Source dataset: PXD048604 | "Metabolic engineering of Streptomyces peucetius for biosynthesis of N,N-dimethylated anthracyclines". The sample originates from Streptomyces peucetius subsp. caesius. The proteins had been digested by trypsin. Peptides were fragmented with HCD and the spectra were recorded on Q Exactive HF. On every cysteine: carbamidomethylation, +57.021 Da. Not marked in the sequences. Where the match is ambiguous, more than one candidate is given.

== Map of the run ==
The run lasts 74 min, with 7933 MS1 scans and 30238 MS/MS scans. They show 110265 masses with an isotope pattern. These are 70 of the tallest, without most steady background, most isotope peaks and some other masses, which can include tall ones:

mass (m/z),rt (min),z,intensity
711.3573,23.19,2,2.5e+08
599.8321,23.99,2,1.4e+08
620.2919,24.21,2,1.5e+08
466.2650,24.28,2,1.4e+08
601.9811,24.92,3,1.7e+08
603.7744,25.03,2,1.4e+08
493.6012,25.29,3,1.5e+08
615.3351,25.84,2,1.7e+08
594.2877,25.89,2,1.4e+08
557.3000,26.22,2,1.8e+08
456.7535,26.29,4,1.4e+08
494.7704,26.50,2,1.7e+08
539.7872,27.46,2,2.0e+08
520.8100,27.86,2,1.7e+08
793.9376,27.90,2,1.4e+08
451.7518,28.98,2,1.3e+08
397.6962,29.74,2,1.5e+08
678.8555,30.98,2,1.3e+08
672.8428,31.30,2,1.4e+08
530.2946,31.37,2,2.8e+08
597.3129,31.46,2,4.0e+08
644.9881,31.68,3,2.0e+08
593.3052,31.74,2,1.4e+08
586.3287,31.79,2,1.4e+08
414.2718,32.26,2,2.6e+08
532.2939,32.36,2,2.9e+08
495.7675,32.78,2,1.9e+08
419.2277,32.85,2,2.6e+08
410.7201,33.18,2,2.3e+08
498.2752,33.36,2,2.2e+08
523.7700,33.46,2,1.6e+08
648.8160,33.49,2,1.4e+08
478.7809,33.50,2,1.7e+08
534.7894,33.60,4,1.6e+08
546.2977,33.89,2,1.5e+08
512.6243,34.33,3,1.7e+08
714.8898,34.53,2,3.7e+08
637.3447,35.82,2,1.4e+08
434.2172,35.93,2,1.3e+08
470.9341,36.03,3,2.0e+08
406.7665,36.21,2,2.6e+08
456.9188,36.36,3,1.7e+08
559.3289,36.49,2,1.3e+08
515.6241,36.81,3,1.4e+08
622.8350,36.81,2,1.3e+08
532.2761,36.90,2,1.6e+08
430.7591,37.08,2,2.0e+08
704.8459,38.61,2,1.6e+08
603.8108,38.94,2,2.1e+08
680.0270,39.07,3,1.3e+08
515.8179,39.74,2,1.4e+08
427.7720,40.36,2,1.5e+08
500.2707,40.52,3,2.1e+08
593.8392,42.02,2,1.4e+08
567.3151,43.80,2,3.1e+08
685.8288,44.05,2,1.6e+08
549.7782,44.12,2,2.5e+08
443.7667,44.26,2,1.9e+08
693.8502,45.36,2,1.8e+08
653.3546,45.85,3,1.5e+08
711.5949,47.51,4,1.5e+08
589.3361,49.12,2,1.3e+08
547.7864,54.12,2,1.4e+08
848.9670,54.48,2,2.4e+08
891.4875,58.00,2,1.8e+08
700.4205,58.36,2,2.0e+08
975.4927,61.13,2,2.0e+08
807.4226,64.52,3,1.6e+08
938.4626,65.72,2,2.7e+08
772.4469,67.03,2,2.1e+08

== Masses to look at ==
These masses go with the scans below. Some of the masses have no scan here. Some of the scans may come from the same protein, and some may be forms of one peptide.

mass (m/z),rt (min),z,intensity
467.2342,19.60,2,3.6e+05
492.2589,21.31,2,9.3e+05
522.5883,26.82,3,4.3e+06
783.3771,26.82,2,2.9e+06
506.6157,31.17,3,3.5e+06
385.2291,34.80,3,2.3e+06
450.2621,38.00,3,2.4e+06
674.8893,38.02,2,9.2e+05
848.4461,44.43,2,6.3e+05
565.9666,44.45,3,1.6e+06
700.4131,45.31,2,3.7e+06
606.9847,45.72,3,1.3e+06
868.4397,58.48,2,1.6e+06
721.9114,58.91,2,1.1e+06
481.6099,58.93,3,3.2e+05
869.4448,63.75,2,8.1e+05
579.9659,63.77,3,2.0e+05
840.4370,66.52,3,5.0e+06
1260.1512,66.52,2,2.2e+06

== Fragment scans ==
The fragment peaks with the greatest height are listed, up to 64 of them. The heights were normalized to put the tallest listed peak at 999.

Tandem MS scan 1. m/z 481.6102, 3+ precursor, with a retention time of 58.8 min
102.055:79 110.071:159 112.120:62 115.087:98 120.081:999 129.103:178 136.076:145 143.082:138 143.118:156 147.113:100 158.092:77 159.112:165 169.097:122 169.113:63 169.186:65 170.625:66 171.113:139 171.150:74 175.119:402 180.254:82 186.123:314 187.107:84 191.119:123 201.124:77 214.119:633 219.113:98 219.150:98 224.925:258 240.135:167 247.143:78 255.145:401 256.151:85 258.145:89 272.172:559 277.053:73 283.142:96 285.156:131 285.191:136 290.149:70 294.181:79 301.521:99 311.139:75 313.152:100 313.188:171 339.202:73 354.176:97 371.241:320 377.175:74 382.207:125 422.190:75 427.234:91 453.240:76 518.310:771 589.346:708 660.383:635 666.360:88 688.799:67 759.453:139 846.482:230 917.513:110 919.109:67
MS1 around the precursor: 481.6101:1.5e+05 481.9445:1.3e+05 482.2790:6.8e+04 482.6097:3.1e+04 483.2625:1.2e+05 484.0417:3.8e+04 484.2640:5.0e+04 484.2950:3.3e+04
Top candidate: GGVVNVASVAAFVPR
Certainty: 99%
Marked peaks:
175.119	y1+ +R
272.172	y2+ +P
371.241	y3+ +V
186.123	y3++
518.310	y4+ +F
589.346	y5+ +A
660.383	y6+ +A
759.453	y7+ +V
846.482	y8+ +S
917.513	y9+ +A
214.119	b3+ +GGV
313.188	b4+ +V
427.234	b5+ +N
158.092	y1-NH3+
255.145	y2-NH3+
666.360	b8-H2O+
285.191	a4+
115.087	int AA-CO
143.082	int AA
143.118	int VA-CO
159.112	int SV-CO
169.097	int SV-H2O
171.113	int VA
187.107	int SV
191.119	int AF-CO
219.113	int AF
219.150	int FV-CO
240.135	int VAS-H2O
247.143	int FV
258.145	int VAS
285.156	int NVA
290.149	int AAF
120.081	immonium F

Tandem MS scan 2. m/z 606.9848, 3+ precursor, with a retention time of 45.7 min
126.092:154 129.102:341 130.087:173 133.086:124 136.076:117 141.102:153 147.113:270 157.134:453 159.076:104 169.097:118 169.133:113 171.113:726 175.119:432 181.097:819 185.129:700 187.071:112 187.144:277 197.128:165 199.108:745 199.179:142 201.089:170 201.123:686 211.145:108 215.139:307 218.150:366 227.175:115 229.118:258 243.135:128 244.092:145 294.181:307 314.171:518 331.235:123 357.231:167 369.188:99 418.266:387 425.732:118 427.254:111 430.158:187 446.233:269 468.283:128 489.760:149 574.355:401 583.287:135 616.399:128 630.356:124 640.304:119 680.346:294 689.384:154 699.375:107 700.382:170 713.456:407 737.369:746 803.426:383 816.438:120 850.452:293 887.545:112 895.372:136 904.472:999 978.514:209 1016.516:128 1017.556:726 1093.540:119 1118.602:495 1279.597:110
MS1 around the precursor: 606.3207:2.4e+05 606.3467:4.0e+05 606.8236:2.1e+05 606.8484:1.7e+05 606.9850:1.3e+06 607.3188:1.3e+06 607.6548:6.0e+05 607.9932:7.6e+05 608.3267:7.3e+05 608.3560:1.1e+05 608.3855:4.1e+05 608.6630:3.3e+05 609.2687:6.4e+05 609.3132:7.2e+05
Top candidate: LAELLDADGAIGPHGVDR
Certainty: 99%
Marked peaks:
175.119	y1+ +R
446.233	y4+ +GVD
583.287	y5+ +H
680.346	y6+ +P
737.369	y7+ +G
369.188	y7++
850.452	y8+ +I
425.732	y8++
978.514	y10+ +GA
489.760	y10++
1093.540	y11+ +D
1279.597	y13+ +DA
640.304	y13++
185.129	b2+ +LA
314.171	b3+ +E
427.254	b4+ +L
904.472	y9-NH3+
157.134	a2+
244.092	int ADG

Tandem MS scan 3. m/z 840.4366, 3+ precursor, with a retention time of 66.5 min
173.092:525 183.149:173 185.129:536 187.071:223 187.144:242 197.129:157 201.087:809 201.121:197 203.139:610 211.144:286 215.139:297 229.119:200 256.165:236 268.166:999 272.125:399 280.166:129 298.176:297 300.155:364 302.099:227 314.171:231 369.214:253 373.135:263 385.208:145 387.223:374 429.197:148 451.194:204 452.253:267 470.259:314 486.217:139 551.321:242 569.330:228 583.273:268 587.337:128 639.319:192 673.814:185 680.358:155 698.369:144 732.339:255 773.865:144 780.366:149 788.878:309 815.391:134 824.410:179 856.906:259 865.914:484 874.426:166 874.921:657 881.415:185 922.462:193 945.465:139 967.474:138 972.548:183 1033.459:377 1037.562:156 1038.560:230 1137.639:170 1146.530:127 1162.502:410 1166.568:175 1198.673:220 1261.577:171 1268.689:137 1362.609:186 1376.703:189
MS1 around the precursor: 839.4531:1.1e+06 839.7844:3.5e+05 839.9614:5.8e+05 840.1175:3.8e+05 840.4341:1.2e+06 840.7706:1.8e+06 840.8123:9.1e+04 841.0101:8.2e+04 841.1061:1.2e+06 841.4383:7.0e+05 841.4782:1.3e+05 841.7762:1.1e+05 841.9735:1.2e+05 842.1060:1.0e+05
Top candidate: ATLTTVEPHSEPIADADLAEALAAL
Certainty: 90%
Marked peaks:
203.139	y2+ +AL
173.092	b2+ +AT
387.223	b4+ +LT
587.337	b6+ +TV
1166.568	b11+
1376.703	b13+ +PI
874.921	b17++
185.129	y2-H2O+
256.165	y3-H2O+
268.166	b3-H2O+
369.214	b4-H2O+
470.259	b5-H2O+
569.330	b6-H2O+
698.369	b7-H2O+
865.914	b17-H2O++
922.462	b18-H2O++
272.125	int AEA
300.155	int IAD
302.099	int DAD
314.171	int LAE
373.135	int ADAD
385.208	int LAEA
429.197	int DLAE
451.194	int EPHS
583.273	int PIADAD

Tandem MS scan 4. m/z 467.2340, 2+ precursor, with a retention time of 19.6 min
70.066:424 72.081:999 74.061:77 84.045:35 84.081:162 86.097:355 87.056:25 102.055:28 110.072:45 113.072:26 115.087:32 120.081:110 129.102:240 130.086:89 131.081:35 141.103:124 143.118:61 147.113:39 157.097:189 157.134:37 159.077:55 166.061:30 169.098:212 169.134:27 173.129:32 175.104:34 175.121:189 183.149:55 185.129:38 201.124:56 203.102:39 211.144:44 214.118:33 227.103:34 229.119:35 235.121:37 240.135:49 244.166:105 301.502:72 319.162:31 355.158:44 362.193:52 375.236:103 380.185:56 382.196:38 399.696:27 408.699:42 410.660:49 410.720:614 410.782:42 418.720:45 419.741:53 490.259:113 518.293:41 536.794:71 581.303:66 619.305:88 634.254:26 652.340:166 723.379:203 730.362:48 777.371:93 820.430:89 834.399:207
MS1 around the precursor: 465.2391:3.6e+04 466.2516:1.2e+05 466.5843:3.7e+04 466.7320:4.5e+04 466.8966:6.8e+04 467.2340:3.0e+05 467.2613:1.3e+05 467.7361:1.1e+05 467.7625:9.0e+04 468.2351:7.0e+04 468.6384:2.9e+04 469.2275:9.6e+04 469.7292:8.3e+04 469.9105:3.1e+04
Top candidate: VGGTEDSIR
Certainty: 90%
Marked peaks:
175.121	y1+ +R
375.236	y3+ +SI
490.259	y4+ +D
619.305	y5+ +E
777.371	y7+ +GT
834.399	y8+ +G
157.097	b2+ +VG
214.118	b3+ +G
380.185	y7-H2O++
408.699	y8-H2O++
129.102	a2+
131.081	int GT-CO
159.077	int GT
173.129	int SI-CO
201.124	int SI
72.081	immonium V
74.061	immonium T
84.045	immonium E-H2O
86.097	immonium L/I
102.055	immonium E
Apparently also in the isolation window: IPAADYKR, charge 2, m/z 467.26; its peaks: b2+ 211.144, y4+ 581.303, y5+ 652.340, y6+ 723.379, y7+ 820.430

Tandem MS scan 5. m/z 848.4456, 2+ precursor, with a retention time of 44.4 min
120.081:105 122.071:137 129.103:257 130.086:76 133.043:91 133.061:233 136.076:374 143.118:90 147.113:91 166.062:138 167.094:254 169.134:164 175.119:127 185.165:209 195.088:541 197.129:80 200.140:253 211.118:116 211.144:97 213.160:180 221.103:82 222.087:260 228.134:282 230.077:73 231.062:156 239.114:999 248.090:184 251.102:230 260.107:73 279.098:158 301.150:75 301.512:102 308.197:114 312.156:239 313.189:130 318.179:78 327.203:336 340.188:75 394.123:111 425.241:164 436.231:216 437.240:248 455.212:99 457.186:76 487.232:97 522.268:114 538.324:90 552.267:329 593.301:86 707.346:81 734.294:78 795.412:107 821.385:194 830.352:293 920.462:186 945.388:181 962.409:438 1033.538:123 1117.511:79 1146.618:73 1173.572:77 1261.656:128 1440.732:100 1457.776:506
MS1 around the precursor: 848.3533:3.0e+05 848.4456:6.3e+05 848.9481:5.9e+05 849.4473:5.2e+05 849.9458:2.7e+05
Top candidate: THPVDLLVNNAGFGNK
Certainty: 99%
Marked peaks:
147.113	y1+ +K
318.179	y3+ +GN
522.268	y5+ +GF
593.301	y6+ +A
707.346	y7+ +N
821.385	y8+ +N
920.462	y9+ +V
1033.538	y10+ +L
1146.618	y11+ +L
1261.656	y12+ +D
1457.776	y14+ +PV
239.114	b2+ +TH
129.103	y1-H2O+
130.086	y1-NH3+
301.150	y3-NH3+
1440.732	y14-NH3+
221.103	b2-H2O+
211.118	a2+
312.156	int PVD
327.203	int LVN
425.241	int PVDL
538.324	int PVDLL
120.081	immonium F

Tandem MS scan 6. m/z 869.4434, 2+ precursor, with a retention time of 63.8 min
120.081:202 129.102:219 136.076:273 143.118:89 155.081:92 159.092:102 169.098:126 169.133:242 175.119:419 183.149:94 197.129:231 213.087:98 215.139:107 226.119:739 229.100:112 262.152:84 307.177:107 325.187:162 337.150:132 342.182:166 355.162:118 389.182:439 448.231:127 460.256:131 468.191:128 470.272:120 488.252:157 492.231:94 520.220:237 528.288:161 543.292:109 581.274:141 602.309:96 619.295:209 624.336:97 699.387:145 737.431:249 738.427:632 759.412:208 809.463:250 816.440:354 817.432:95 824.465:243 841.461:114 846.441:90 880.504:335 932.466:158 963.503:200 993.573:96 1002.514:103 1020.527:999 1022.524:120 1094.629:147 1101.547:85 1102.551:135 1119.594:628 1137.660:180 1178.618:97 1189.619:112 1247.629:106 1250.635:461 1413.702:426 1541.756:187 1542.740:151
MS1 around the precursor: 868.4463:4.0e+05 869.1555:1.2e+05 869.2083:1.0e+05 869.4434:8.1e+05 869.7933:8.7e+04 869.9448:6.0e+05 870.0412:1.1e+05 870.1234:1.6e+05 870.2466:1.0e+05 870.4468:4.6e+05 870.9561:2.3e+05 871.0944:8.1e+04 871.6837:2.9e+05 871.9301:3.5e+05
Top candidate: VPQYMVGFGPTLWSR
Certainty: 99%
Marked peaks:
175.119	y1+ +R
262.152	y2+ +S
448.231	y3+ +W
759.412	y6+ +PTL
816.440	y7+ +G
963.503	y8+ +F
1020.527	y9+ +G
1119.594	y10+ +V
1250.635	y11+ +M
1413.702	y12+ +Y
1541.756	y13+ +Q
197.129	b2+ +VP
325.187	b3+ +Q
488.252	b4+ +Y
619.295	b5+ +M
1002.514	y9-H2O+
307.177	b3-H2O+
169.133	a2+
460.256	a4+
155.081	int GP
215.139	int TL
226.119	int PQ
389.182	int PQY
520.220	int PQYM
120.081	immonium F
136.076	immonium Y
159.092	immonium W

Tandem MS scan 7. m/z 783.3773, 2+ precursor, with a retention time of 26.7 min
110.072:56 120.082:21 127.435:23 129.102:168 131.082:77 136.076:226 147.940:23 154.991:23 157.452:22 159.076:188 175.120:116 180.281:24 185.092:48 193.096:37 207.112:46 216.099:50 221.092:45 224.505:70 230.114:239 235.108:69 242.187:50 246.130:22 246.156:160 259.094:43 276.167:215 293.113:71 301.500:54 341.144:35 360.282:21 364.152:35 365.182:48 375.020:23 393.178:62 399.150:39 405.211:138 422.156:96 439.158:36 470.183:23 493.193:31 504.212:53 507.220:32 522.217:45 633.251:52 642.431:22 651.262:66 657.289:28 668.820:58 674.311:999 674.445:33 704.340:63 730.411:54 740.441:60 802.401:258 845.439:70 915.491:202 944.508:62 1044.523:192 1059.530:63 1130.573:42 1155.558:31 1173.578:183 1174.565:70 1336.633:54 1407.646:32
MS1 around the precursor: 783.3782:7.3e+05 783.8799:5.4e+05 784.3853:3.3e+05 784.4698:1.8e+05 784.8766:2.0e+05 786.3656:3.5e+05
Top candidate: SAAYEELKPGDETR
Certainty: 99%
Marked peaks:
175.120	y1+ +R
276.167	y2+ +T
405.211	y3+ +E
674.311	y6+ +PGD
802.401	y7+ +K
915.491	y8+ +L
1044.523	y9+ +E
1173.578	y10+ +E
1336.633	y11+ +Y
668.820	y11++
704.340	y12++ +A
159.076	b2+ +SA
230.114	b3+ +A
393.178	b4+ +Y
522.217	b5+ +E
651.262	b6+ +E
657.289	y6-NH3+
1155.558	y10-H2O+
504.212	b5-H2O+
633.251	b6-H2O+
131.082	a2+
365.182	a4+
207.112	int AY-CO
235.108	int AY
242.187	int LK
259.094	int EE
293.113	int YE
364.152	int AYE
399.150	int PGDE
422.156	int YEE
493.193	int AYEE
136.076	immonium Y

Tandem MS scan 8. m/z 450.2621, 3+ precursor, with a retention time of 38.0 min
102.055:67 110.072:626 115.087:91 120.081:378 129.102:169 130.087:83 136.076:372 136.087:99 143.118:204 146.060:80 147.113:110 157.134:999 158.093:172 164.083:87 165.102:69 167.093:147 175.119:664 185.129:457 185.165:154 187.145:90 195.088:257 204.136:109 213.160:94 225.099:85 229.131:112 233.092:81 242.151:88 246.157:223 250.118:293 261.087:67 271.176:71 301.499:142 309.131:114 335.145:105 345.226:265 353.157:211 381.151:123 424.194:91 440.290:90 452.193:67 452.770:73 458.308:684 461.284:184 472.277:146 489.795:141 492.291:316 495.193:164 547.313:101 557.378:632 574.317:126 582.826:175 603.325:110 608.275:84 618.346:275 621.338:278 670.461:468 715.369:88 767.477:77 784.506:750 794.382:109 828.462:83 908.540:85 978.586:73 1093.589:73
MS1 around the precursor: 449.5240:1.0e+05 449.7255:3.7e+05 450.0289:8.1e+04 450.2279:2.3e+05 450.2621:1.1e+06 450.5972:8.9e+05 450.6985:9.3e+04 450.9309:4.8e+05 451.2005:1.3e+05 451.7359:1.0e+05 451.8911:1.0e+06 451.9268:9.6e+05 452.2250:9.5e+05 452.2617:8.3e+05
Top candidate: LAADGHNLVLVAR
Certainty: 99%
Marked peaks:
175.119	y1+ +R
246.157	y2+ +A
345.226	y3+ +V
458.308	y4+ +L
557.378	y5+ +V
670.461	y6+ +L
784.506	y7+ +N
461.284	y8++ +H
978.586	y9+ +G
489.795	y9++
547.313	y10++ +D
582.826	y11++ +A
618.346	y12++ +A
185.129	b2+ +LA
158.093	y1-NH3+
229.131	y2-NH3+
767.477	y7-NH3+
452.770	y8-NH3++
574.317	y11-NH3++
157.134	a2+
167.093	int GH-CO
185.165	int LV-CO
195.088	int GH
213.160	int LV
309.131	int GHN
381.151	int ADGH
440.290	int NLVL
110.072	immonium H

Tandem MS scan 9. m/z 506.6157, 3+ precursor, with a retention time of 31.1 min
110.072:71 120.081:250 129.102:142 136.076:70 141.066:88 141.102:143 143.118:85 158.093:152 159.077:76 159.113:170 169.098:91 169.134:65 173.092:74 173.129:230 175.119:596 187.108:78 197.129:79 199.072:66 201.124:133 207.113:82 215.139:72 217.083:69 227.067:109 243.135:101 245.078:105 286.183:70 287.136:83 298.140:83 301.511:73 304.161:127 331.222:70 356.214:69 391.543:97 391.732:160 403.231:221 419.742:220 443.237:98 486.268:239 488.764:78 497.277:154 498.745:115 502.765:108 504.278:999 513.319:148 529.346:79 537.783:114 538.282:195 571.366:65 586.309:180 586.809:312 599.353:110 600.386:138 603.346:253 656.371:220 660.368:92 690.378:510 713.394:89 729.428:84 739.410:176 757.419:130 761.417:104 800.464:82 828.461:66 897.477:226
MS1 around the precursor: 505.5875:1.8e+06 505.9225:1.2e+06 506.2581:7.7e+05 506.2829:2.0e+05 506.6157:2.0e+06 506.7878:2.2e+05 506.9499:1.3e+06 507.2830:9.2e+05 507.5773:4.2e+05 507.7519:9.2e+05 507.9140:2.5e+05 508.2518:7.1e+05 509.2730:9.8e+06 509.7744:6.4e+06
Top candidate: IRDTIGTASVTVER
Certainty: 99%
Marked peaks:
175.119	y1+ +R
304.161	y2+ +E
403.231	y3+ +V
504.278	y4+ +T
603.346	y5+ +V
690.378	y6+ +S
761.417	y7+ +A
486.268	b4+
599.353	b5+ +I
656.371	b6+ +G
757.419	b7+ +T
828.461	b8+ +A
158.093	y1-NH3+
287.136	y2-NH3+
739.410	b7-H2O+
897.477	b9-H2O+
729.428	a7+
800.464	a8+
141.066	int GT-H2O
159.077	int GT
159.113	int SV-CO
169.098	int SV-H2O
173.092	int TA
173.129	int VT-CO
187.108	int SV
197.129	int TI-H2O
199.072	int DT-H2O
201.124	int VT
215.139	int TI
217.083	int DT

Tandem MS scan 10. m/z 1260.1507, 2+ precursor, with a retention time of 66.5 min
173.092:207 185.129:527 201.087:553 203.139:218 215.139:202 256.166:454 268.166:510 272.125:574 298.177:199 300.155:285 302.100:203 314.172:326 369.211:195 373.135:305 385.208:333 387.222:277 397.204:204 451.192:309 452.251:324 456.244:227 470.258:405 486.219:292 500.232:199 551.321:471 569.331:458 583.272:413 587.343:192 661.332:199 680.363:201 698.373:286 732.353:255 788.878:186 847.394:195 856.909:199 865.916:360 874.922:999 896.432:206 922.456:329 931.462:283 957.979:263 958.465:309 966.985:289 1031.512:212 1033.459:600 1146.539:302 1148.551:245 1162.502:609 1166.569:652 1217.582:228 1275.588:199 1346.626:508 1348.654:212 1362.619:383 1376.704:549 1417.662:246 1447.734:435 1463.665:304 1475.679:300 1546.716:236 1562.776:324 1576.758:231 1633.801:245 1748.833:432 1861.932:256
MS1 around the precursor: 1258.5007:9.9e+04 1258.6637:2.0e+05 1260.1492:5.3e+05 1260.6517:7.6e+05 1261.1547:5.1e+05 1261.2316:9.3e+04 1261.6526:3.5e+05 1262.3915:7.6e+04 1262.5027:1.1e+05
The same neutral mass as scan 3, at another charge and at about the same time. Recurring here: that scan's b2+, b4+, b6+, b11+, b13+, b17++ and y2+.
Top candidate: ATLTTVEPHSEPIADADLAEALAAL
Certainty: 99%
Marked peaks:
203.139	y2+ +AL
173.092	b2+ +AT
387.222	b4+ +LT
587.343	b6+ +TV
1166.569	b11+
1376.704	b13+ +PI
1447.734	b14+ +A
1562.776	b15+ +D
1633.801	b16+ +A
1748.833	b17+ +D
874.922	b17++
1861.932	b18+ +L
931.462	b18++
966.985	b19++ +A
1031.512	b20++ +E
185.129	y2-H2O+
256.166	y3-H2O+
268.166	b3-H2O+
369.211	b4-H2O+
470.258	b5-H2O+
569.331	b6-H2O+
698.373	b7-H2O+
1148.551	b11-H2O+
865.916	b17-H2O++
922.456	b18-H2O++
957.979	b19-H2O++
201.087	int AE
215.139	int TL
272.125	int AEA
300.155	int IAD
302.100	int DAD
314.172	int LAE
373.135	int ADAD
385.208	int LAEA
451.192	int EPHS
583.272	int PIADAD
661.332	int PHSEPI

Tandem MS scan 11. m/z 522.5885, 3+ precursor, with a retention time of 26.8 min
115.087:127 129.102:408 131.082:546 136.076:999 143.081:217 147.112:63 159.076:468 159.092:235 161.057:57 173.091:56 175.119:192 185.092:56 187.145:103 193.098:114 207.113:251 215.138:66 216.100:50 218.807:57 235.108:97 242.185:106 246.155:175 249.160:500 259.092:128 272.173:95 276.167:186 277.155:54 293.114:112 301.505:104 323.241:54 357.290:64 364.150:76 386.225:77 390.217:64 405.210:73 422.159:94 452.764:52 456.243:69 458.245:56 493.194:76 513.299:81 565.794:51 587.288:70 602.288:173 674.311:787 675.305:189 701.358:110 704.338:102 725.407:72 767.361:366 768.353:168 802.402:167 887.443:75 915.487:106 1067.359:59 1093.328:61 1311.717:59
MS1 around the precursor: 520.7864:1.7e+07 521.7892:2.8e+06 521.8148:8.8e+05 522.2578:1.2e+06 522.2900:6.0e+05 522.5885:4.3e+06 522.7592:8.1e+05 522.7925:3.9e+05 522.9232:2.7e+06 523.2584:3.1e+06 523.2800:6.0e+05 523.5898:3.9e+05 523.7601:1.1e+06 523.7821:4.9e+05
The same neutral mass as scan 7, in a different charge state and at about the same time. Recurring here: scan 7's b2+, y1+, y2+, y3+, y6+, y7+, y8+ and y12++.
Top candidate: SAAYEELKPGDETR
Certainty: 99%
Marked peaks:
175.119	y1+ +R
276.167	y2+ +T
405.210	y3+ +E
674.311	y6+ +PGD
802.402	y7+ +K
915.487	y8+ +L
458.245	y8++
587.288	y10++ +EE
704.338	y12++ +AY
159.076	b2+ +SA
131.082	a2+
115.087	int AA-CO
143.081	int AA
207.113	int AY-CO
235.108	int AY
242.185	int LK
259.092	int EE
293.114	int YE
364.150	int AYE
422.159	int YEE
493.194	int AYEE
136.076	immonium Y

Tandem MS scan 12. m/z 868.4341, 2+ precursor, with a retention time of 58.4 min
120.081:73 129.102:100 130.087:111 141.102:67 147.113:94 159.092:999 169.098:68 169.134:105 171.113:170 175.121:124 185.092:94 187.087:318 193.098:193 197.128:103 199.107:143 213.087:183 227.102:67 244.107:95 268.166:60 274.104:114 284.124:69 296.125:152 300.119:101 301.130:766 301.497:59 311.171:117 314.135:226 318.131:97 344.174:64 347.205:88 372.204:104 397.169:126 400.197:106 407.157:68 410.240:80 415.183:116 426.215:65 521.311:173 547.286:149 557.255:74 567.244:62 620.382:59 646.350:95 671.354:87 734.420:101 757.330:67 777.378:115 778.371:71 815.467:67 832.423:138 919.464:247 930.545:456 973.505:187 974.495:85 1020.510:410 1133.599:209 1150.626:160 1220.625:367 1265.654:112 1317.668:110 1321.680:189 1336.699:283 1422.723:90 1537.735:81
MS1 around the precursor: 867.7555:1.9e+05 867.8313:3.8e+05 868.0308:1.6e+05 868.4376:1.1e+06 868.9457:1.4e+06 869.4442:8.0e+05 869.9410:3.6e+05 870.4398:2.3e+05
Top candidate: TPDTTSLTSWVAEATR
Certainty: 99%
Marked peaks:
175.121	y1+ +R
347.205	y3+ +AT
547.286	y5+ +AE
646.350	y6+ +V
832.423	y7+ +W
919.464	y8+ +S
1020.510	y9+ +T
1133.599	y10+ +L
1220.625	y11+ +S
1321.680	y12+ +T
1422.723	y13+ +T
1537.735	y14+ +D
199.107	b2+ +TP
314.135	b3+ +D
415.183	b4+ +T
296.125	b3-H2O+
397.169	b4-H2O+
171.113	a2+
185.092	int PD-CO
213.087	int PD
300.119	int DTT-H2O
318.131	int DTT
159.092	immonium W

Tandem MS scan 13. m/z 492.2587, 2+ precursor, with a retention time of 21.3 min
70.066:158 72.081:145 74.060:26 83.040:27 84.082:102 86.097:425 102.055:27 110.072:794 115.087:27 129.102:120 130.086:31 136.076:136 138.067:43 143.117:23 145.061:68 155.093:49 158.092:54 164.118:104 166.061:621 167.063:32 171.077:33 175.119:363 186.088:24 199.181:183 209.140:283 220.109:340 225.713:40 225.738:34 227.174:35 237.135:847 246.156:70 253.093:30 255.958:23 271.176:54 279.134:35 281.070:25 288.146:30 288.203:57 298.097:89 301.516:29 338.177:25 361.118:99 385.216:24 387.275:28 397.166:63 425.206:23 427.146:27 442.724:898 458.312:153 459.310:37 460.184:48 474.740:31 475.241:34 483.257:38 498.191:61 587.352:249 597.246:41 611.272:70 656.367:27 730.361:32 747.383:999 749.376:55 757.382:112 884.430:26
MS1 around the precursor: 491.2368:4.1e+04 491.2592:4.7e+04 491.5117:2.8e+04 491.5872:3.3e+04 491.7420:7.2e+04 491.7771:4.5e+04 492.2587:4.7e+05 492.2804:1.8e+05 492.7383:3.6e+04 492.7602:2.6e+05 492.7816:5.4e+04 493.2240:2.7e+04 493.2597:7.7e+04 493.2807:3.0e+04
Top candidate: VHCEAVLR
Certainty: 99%
Marked peaks:
175.119	y1+ +R
288.203	y2+ +L
387.275	y3+ +V
458.312	y4+ +A
587.352	y5+ +E
747.383	y6+ +C
442.724	y7++ +H
237.135	b2+ +VH
397.166	b3+ +C
597.246	b5+ +EA
158.092	y1-NH3+
271.176	y2-NH3+
730.361	y6-NH3+
209.140	a2+
483.257	p-H2O++
298.097	int HC
361.118	int CEA
460.184	int CEAV
72.081	immonium V
86.097	immonium L/I
102.055	immonium E
110.072	immonium H

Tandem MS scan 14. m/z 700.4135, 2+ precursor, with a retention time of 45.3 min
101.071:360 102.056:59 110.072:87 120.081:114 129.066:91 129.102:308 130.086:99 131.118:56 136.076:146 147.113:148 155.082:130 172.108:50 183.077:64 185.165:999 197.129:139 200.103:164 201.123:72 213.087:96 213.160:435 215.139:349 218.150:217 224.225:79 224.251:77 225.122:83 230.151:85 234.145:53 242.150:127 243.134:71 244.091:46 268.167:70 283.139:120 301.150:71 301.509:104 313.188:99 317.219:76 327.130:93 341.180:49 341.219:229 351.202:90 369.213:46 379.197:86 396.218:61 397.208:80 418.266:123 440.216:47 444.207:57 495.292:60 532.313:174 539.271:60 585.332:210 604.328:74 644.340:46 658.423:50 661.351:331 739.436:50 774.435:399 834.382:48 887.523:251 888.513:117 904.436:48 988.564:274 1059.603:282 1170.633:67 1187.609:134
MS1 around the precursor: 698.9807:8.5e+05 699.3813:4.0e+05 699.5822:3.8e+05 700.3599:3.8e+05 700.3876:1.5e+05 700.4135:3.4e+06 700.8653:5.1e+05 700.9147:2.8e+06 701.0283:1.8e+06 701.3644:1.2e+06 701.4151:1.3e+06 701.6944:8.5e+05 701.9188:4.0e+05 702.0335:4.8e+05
Top candidate: VLQATLIENTVAK
Certainty: 99%
Marked peaks:
147.113	y1+ +K
218.150	y2+ +A
317.219	y3+ +V
418.266	y4+ +T
532.313	y5+ +N
661.351	y6+ +E
774.435	y7+ +I
887.523	y8+ +L
988.564	y9+ +T
1059.603	y10+ +A
213.160	b2+ +VL
341.219	b3+ +Q
129.102	y1-H2O+
130.086	y1-NH3+
201.123	y2-NH3+
1170.633	y11-NH3+
585.332	y11-H2O++
495.292	b5-H2O+
185.165	a2+
172.108	int QA-CO
197.129	int TL-H2O
200.103	int QA
215.139	int TL
225.122	int IE-H2O
242.150	int LQ
243.134	int IE
244.091	int EN
283.139	int QAT-H2O
301.150	int QAT
313.188	int LQA
444.207	int ENTV
101.071	immonium Q
102.056	immonium E

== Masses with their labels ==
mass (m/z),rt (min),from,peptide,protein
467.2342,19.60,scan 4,VGGTEDSIR,-
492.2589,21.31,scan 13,VHCEAVLR,SDR family oxidoreductase (A0ABY6ICB5)
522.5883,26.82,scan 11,SAAYEELKPGDETR,Site-2 protease family protein (A0ABY6ICJ6)
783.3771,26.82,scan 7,SAAYEELKPGDETR,Site-2 protease family protein (A0ABY6ICJ6)
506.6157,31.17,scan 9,IRDTIGTASVTVER,Site-2 protease family protein (A0ABY6ICJ6)
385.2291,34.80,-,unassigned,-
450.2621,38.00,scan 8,LAADGHNLVLVAR,SDR family oxidoreductase (A0ABY6ICB5)
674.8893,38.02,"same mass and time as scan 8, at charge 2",LAADGHNLVLVAR,SDR family oxidoreductase (A0ABY6ICB5)
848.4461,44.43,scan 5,THPVDLLVNNAGFGNK,SDR family oxidoreductase (A0ABY6ICB5)
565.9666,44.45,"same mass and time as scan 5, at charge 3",THPVDLLVNNAGFGNK,SDR family oxidoreductase (A0ABY6ICB5)
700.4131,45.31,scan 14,VLQATLIENTVAK,Site-2 protease family protein (A0ABY6ICJ6)
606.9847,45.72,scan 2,LAELLDADGAIGPHGVDR,-
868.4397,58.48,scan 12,TPDTTSLTSWVAEATR,-
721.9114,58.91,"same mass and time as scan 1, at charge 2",GGVVNVASVAAFVPR,SDR family oxidoreductase (A0ABY6ICB5)
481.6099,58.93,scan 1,GGVVNVASVAAFVPR,SDR family oxidoreductase (A0ABY6ICB5)
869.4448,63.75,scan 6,VPQYMVGFGPTLWSR,Site-2 protease family protein (A0ABY6ICJ6)
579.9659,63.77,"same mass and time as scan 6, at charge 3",VPQYMVGFGPTLWSR,Site-2 protease family protein (A0ABY6ICJ6)
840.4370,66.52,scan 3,ATLTTVEPHSEPIADADLAEALAAL,-
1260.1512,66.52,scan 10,ATLTTVEPHSEPIADADLAEALAAL,-

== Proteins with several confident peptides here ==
- Scans 1, 5, 8 and 13: 4 peptides of SDR family oxidoreductase (OGH68_21850, A0ABY6ICB5). These scans cover residues 21-33, 77-92, 109-116 and 131-145 of its 257 residues.
- Scans 6, 7, 9, 11 and 14: 4 peptides of Site-2 protease family protein (OGH68_26915, A0ABY6ICJ6). These scans cover residues 39-53, 102-115, 215-228 and 234-246 of its 433 residues.